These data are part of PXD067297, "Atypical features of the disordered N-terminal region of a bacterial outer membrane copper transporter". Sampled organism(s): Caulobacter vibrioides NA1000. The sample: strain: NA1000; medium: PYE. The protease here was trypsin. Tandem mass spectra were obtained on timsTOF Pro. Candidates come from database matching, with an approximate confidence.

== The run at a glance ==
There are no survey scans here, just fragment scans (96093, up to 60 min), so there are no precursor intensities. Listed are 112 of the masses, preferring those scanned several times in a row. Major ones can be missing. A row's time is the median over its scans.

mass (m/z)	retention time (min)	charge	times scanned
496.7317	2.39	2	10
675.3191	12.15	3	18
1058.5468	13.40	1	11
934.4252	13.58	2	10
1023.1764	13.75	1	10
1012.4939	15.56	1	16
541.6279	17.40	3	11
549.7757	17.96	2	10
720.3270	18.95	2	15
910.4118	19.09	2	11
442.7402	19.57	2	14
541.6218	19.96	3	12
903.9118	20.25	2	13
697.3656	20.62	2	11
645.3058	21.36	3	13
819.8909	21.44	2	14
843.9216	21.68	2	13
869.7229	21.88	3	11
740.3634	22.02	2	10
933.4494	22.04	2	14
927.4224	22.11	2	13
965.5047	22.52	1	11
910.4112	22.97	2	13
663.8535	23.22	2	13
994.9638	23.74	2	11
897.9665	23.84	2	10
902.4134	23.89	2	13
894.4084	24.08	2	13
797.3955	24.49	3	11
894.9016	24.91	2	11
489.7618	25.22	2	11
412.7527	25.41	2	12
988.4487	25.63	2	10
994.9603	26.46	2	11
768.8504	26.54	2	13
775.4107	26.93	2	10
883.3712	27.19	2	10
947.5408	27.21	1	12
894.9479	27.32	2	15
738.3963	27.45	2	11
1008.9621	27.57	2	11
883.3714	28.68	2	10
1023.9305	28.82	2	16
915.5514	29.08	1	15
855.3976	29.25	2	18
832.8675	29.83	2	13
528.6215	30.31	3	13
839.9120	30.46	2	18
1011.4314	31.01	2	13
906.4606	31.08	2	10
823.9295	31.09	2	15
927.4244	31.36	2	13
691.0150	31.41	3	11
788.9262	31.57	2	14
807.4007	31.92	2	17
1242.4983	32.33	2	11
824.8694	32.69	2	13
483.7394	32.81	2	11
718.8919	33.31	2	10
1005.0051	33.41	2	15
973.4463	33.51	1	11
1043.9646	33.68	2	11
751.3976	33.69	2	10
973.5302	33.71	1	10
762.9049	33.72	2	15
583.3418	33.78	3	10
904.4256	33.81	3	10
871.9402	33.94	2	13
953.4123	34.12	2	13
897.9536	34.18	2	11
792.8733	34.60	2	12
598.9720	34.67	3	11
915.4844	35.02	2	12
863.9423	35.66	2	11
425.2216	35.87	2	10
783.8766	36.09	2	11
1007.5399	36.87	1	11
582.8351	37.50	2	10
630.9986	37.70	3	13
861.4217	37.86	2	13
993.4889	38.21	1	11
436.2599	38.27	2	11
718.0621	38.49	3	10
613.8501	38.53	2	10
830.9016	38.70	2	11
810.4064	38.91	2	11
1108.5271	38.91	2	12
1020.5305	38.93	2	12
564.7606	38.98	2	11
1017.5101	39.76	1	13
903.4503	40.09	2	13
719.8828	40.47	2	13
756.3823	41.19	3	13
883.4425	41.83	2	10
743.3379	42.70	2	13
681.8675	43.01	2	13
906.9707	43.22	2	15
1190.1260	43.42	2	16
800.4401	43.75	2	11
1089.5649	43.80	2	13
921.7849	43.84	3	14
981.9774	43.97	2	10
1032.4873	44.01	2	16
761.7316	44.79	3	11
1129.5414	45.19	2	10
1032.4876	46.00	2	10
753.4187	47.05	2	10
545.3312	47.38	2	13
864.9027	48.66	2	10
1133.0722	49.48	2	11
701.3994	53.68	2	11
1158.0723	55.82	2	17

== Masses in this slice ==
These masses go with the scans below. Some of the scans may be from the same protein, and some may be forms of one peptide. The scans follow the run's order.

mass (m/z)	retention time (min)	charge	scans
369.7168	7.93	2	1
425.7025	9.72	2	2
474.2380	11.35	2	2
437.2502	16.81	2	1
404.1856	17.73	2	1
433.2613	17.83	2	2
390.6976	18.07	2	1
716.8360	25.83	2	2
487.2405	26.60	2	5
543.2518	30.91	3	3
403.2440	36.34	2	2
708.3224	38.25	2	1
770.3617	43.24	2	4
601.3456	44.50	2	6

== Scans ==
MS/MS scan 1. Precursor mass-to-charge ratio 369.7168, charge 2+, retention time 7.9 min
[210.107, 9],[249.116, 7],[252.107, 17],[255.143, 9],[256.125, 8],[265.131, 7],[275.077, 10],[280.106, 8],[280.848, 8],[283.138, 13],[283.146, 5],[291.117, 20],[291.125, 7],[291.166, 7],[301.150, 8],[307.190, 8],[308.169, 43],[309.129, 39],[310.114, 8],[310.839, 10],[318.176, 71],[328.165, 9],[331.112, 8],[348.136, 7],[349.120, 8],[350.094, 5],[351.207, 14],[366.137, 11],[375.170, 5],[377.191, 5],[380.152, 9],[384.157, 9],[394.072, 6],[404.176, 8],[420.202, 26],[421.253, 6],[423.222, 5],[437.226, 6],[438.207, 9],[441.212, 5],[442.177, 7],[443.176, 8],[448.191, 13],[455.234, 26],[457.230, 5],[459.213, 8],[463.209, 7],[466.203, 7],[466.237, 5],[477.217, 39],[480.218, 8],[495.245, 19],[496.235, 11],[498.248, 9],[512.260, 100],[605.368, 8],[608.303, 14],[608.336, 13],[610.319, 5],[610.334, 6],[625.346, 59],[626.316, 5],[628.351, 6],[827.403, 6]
Labelled peaks: y3-NH3 301.15, internal-IGH 308.17, internal-GHN 309.13, y3 318.18, b4 421.25, y4-H2O 437.23, y4-NH3 438.21, y4 455.23, y5 512.26, y6-NH3 608.30, y6 625.35
Candidate sequences:
1. LIGHNGK 95%

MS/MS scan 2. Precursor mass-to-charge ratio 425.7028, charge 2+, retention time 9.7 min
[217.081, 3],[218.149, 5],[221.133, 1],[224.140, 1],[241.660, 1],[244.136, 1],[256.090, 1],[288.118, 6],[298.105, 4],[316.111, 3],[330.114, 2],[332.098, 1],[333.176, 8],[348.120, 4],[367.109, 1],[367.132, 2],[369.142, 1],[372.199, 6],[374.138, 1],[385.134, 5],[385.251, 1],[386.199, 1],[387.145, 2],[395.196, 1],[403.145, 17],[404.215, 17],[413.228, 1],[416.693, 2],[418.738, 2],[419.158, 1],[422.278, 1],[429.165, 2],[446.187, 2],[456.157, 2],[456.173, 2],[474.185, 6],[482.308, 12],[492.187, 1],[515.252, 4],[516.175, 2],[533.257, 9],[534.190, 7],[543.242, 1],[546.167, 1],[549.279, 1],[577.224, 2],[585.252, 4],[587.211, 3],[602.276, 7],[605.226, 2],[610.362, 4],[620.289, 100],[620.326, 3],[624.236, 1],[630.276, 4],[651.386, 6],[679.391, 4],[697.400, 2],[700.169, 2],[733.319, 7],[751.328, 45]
Labelled peaks: internal-SE 217.08, y2 218.15, internal-SEA 288.12, internal-EAD-H2O 298.11, internal-EAD 316.11, internal-MSE-H2O 330.11, y3 333.18, internal-MSE 348.12, y4-H2O 386.20, internal-SEAD 403.15, y4 404.22, precursor-H2O 2+ 416.69, internal-MSEA 419.16, y5 533.26, y6-H2O 602.28, y6 620.29, y7-H2O 733.32, y7 751.33
Candidate sequences:
1. VMSEADAK 99%

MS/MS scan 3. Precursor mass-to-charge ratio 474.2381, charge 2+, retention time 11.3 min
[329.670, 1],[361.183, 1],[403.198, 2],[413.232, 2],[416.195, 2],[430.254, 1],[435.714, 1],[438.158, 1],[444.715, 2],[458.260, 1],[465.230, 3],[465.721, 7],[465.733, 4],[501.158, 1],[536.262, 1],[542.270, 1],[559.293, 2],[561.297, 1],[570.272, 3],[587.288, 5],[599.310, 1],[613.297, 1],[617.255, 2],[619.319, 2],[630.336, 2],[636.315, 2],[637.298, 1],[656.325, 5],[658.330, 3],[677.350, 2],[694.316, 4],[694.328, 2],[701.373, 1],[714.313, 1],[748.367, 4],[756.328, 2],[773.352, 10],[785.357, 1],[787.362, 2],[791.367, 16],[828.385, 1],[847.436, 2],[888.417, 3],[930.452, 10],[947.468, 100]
Labelled peaks: b6 2+ 329.67, y3 361.18, a4 430.25, b4 458.26, precursor-H2O 2+ 465.23, precursor-NH3 2+ 465.72, precursor-H2O 2+ iso1 465.73, b5-NH3 570.27, b5 587.29, internal-PGFEAD 617.26, a6 630.34, y5 637.30, b6 658.33, y6 694.32, b7-NH3 756.33, b7 773.35, y7 791.37, precursor 947.47
Candidate sequences:
1. RPGFEADR 99%

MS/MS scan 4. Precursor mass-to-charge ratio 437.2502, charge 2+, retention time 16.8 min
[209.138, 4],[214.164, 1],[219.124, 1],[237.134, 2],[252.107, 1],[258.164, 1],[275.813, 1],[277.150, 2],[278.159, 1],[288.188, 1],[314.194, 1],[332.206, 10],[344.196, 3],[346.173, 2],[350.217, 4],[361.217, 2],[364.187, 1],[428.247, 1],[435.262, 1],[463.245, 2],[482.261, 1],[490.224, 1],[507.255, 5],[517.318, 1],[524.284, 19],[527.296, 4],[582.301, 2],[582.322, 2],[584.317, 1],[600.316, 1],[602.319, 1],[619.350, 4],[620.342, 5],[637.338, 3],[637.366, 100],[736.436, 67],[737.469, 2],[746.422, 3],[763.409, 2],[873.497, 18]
Labelled peaks: a2 209.14, b2-H2O 219.12, b2 237.13, b3-H2O 332.21, y3-NH3 344.20, internal-LYS-H2O 346.17, b3 350.22, y3 361.22, internal-LYS 364.19, precursor-H2O 2+ 428.25, y4-NH3 507.26, y4 524.28, b5-H2O 582.30, b5 600.32, y5-H2O 619.35, y5-NH3 620.34, y5 637.37, y6 736.44, precursor 873.50
Candidate sequences:
1. HVLYSVR 99%

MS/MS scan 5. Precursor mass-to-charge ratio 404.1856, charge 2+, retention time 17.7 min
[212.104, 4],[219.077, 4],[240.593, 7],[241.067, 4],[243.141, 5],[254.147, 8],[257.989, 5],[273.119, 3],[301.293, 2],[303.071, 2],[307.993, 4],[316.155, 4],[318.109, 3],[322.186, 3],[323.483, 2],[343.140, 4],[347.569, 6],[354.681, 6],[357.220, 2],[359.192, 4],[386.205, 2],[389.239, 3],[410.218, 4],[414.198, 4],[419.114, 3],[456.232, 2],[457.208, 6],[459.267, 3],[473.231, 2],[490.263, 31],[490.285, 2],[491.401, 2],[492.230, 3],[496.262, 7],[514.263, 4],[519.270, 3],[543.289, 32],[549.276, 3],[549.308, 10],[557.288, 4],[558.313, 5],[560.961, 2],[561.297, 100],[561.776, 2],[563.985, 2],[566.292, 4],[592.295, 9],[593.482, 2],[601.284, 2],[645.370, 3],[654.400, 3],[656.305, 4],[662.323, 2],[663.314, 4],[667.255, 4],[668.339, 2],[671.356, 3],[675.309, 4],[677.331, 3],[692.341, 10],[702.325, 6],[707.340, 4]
Labelled peaks: a2 219.08, y2-NH3 273.12, b3 318.11, y3-NH3 386.21, y4-NH3 473.23, y4 490.26, y5-H2O 543.29, y5 561.30, y6-NH3 675.31, y6 692.34
Candidate sequences:
1. DMASLDR 80%

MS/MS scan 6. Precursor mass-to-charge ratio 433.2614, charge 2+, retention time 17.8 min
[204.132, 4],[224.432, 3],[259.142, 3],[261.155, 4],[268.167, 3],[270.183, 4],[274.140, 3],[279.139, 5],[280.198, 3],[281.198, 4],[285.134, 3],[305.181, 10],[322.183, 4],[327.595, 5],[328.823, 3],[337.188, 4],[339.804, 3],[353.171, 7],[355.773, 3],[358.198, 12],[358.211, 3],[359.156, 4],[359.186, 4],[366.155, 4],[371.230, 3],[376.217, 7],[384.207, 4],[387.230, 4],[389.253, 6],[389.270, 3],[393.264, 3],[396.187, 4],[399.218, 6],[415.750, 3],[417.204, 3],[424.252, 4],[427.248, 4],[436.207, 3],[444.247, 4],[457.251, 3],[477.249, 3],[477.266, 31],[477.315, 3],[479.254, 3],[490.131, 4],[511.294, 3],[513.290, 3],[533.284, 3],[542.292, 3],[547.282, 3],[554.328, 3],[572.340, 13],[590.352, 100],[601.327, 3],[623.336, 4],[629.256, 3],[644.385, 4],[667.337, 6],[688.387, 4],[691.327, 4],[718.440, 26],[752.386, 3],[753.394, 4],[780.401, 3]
Labelled peaks: y2 204.13, b2-NH3 259.14, internal-TAT 274.14, y3 305.18, y4-H2O 358.21, y4-NH3 359.19, y4 376.22, b3 389.25, precursor-H2O 2+ 424.25, y5 477.27, y6-H2O 572.34, y6 590.35, b6-H2O 644.39, y7 718.44
Candidate sequences:
1. FKLTATGK 99%

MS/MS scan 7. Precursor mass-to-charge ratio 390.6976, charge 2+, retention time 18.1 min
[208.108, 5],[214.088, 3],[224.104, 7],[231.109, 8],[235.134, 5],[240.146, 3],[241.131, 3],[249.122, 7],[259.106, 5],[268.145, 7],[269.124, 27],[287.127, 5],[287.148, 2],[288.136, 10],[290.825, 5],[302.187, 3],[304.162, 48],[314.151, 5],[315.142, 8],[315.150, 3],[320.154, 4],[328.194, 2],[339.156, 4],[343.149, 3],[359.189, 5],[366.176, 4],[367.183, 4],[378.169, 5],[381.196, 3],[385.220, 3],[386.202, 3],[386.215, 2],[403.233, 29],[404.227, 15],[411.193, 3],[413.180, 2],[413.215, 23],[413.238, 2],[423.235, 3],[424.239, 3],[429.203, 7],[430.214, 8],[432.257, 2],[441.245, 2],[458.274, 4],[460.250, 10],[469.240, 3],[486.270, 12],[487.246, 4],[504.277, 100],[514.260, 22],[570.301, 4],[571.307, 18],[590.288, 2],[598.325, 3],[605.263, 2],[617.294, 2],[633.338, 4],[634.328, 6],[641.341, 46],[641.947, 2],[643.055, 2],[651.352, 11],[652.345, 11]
Labelled peaks: none made
Candidate sequences: unassigned

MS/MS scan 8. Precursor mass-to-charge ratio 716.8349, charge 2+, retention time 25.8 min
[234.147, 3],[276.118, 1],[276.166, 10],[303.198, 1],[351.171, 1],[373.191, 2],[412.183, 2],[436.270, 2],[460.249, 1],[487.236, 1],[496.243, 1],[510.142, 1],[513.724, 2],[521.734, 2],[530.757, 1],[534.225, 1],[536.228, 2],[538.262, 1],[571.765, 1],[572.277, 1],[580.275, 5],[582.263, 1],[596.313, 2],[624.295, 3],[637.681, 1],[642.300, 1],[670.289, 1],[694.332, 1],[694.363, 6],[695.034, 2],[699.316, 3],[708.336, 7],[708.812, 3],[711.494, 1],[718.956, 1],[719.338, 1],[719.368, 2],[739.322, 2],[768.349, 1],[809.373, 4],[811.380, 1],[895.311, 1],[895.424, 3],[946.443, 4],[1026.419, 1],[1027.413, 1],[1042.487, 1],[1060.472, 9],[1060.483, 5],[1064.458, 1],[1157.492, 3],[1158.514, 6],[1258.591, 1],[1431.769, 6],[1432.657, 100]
Labelled peaks: y2 276.17, b3 373.19, b4 487.24, b9 2+ 521.73, y4 538.26, y10-NH3 2+ 571.77, y10 2+ 580.28, b5 624.30, y6 694.36, precursor-NH3 2+ 708.34, b6 739.32, y7 809.37, b8 895.42, y8 946.44, b9 1042.49, y9 1060.48, b10 1157.49
Candidate sequences:
1. C[+57.0215]LVNHDGVFDTR 99%

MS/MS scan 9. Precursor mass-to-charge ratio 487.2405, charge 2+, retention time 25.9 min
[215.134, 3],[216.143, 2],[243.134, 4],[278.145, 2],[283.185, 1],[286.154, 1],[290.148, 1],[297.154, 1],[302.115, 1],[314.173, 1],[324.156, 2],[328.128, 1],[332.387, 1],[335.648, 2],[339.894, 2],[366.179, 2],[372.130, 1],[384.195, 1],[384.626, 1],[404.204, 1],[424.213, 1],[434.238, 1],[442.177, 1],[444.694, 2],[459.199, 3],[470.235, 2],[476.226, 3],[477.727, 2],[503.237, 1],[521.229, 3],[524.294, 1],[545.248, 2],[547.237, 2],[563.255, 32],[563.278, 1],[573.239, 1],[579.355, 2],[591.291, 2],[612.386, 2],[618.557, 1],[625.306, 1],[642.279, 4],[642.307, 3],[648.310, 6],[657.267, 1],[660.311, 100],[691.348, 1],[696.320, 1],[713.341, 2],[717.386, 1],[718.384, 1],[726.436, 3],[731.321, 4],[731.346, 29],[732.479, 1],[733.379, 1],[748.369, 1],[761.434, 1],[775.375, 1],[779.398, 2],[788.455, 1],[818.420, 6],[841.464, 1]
Labelled peaks: b2 243.13, y2 290.15, internal-WD 302.12, b3 314.17, y6 2+ 366.18, y3-NH3 459.20, y3 476.23, y4-H2O 545.25, y4 563.26, y5-H2O 642.31, y5 660.31, y6-H2O 713.34, y6 731.35
Candidate sequences:
1. ELAPSWDR 99%

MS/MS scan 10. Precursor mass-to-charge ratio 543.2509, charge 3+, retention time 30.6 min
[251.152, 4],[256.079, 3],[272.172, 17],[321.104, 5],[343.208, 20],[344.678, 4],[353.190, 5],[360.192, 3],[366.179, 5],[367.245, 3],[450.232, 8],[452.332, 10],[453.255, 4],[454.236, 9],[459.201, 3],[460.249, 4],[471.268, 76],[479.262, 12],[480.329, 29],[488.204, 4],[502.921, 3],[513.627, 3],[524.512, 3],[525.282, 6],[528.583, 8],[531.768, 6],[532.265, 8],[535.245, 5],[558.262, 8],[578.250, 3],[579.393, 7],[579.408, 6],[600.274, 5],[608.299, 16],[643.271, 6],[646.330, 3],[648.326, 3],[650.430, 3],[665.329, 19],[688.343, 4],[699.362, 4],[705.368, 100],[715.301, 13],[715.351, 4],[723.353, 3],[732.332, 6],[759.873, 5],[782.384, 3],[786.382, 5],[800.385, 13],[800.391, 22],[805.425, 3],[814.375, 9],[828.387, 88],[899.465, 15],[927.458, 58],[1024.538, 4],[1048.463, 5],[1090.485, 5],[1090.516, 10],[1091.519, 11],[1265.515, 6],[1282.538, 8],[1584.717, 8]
Labelled peaks: y4 460.25, y11 2+ 608.30, precursor 2+ 814.38, b12-H2O 1265.52
Candidate sequences:
1. ADPENPEWTAGDVAR 40%

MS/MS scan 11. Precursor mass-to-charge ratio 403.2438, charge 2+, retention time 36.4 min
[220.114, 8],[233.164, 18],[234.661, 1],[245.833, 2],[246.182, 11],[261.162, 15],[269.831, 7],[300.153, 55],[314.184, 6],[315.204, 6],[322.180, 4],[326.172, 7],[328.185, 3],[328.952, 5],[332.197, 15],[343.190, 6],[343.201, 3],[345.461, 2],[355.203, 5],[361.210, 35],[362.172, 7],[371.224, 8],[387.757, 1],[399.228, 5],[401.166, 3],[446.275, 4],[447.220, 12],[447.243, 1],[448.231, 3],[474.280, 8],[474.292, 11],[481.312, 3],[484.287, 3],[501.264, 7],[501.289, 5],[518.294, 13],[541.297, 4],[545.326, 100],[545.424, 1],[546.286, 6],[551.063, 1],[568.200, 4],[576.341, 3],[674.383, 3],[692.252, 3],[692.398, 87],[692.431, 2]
Labelled peaks: a2 233.16, y2 246.18, b2 261.16, internal-AID 300.15, b3-H2O 314.18, internal-IDV 328.19, b3 332.20, y3-H2O 343.20, y3 361.21, y4 474.29, y5 545.33, y6-H2O 674.38, y6 692.40
Candidate sequences:
1. LFAIDVK 99%

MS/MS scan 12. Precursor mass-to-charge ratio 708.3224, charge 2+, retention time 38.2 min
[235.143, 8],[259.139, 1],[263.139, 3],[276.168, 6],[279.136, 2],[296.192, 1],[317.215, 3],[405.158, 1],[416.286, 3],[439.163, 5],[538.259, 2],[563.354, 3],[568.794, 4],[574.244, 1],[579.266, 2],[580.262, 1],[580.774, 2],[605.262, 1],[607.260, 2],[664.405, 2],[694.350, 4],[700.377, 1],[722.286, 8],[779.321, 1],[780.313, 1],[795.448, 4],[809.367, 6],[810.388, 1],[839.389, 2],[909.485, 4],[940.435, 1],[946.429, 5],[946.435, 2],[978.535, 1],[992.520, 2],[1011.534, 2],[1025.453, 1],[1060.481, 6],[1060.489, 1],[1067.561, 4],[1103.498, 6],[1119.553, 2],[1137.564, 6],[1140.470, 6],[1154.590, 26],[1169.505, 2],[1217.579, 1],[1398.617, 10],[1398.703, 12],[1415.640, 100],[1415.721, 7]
Against scan 8, the neutral mass is about 17.02 Da lighter. Recurring here: that scan's y2, y4, y6, y7, y8 and y9. Shifted by that mass: scan 8's b5 to 607.26, b6 to 722.29, b9 to 1025.45, b10 to 1140.47.
Labelled peaks: y2-NH3 259.14, y2 276.17, y4 538.26, a5 579.27, b5 607.26, y6 694.35, b6 722.29, b7 779.32, y7 809.37, y8 946.44, b9 1025.45, y9 1060.48, b10 1140.47, precursor 1415.64
Candidate sequences:
1. C[+39.9949]LVNHDGVFDTR 70%

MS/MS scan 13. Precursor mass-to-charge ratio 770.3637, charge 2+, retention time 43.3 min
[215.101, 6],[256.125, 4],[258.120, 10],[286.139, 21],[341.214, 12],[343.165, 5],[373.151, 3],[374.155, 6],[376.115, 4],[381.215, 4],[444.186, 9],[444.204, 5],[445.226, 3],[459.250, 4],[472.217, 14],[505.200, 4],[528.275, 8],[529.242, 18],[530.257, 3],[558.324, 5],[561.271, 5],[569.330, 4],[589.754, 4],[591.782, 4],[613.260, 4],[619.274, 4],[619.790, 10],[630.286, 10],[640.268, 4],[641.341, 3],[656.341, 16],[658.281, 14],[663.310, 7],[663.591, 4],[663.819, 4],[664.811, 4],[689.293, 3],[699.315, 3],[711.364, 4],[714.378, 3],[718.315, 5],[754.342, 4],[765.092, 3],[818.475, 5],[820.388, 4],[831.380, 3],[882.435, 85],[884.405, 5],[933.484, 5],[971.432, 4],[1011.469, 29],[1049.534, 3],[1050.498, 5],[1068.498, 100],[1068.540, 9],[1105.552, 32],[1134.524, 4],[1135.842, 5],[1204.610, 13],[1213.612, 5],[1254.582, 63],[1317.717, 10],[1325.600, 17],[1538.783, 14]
Labelled peaks: b2 215.10, b3 286.14, internal-WGE 373.15, y3 381.22, internal-AWGE 444.19, b4 472.22, y4 528.28, b5 529.24, y10-NH3 2+ 619.27, a6 630.29, b6-H2O 640.27, y5 656.34, b6 658.28, y11 2+ 663.31, y7 882.44, y8 1011.47, y9-H2O 1050.50, y9 1068.50, y10 1254.58, y11 1325.60
Candidate sequences:
1. DVAWGEPEQFSFK 99%

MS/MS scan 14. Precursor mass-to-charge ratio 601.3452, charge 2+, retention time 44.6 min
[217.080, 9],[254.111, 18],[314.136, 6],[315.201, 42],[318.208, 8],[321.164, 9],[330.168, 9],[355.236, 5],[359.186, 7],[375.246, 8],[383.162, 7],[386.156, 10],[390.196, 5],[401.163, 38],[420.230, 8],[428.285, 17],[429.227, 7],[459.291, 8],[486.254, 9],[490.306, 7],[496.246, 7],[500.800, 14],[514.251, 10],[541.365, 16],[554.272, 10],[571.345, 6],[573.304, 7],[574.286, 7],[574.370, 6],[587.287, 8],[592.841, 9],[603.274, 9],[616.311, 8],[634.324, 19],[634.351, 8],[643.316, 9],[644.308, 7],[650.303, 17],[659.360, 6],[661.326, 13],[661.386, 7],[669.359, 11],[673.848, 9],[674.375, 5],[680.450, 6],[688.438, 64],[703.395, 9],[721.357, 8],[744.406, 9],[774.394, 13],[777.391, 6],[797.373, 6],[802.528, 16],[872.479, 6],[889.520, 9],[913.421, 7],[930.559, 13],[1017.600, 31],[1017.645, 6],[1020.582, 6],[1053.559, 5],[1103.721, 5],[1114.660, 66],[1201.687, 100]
Labelled peaks: internal-SE 217.08, b3-H2O 254.11, y3 315.20, b4-H2O 383.16, b4 401.16, y4 428.29, a5 486.25, b5-H2O 496.25, b5 514.25, y5 541.37, internal-PSELF 574.29, precursor-NH3 2+ 592.84, b6-H2O 643.32, b6 661.33, y6 688.44, b7 774.39, y8 930.56, y9 1017.60, y10 1114.66
Candidate sequences:
1. SPSELFLLPAK 99%

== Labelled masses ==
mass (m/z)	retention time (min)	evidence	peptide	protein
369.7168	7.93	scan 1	LIGHNGK	rpmI
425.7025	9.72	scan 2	VMSEADAK	rpmI
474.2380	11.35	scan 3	RPGFEADR	Acylamino-acid-releasing enzyme (A0A0H3C9P9)
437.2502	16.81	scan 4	HVLYSVR	Acylamino-acid-releasing enzyme (A0A0H3C9P9)
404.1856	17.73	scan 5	DMASLDR (uncertain)	Acylamino-acid-releasing enzyme (A0A0H3C9P9), if the peptide is right
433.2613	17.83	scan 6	FKLTATGK	rpmI
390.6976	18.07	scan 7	not assigned	-
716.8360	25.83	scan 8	C[+57.0215]LVNHDGVFDTR	Acylamino-acid-releasing enzyme (A0A0H3C9P9)
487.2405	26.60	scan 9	ELAPSWDR	Acylamino-acid-releasing enzyme (A0A0H3C9P9)
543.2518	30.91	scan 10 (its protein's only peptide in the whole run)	ADPENPEWTAGDVAR (only a guess)	BrnA antitoxin family protein (A0A290MRB3), if the peptide is right (rests on one peptide)
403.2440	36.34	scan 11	LFAIDVK	Acylamino-acid-releasing enzyme (A0A0H3C9P9)
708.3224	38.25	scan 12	C[+39.9949]LVNHDGVFDTR (uncertain)	Acylamino-acid-releasing enzyme (A0A0H3C9P9), if the peptide is right
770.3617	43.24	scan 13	DVAWGEPEQFSFK	Acylamino-acid-releasing enzyme (A0A0H3C9P9)
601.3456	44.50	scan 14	SPSELFLLPAK	Acylamino-acid-releasing enzyme (A0A0H3C9P9)

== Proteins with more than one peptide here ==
- Scans 1, 2 and 6: 3 peptides of Large ribosomal subunit protein bL35 (rpmI, B8H309). These scans cover residues 14-21, 33-39 and 49-56 of its 66 residues.
- Scans 3, 4, 8, 9, 11, 13 and 14: 7 peptides of Acylamino-acid-releasing enzyme (CCNA_02065, A0A0H3C9P9). These scans cover residues 59-65, 313-320, 335-342, 368-374, 406-416, 432-444 and 576-587 of its 700 residues. Scans 5 and 12 may belong here too.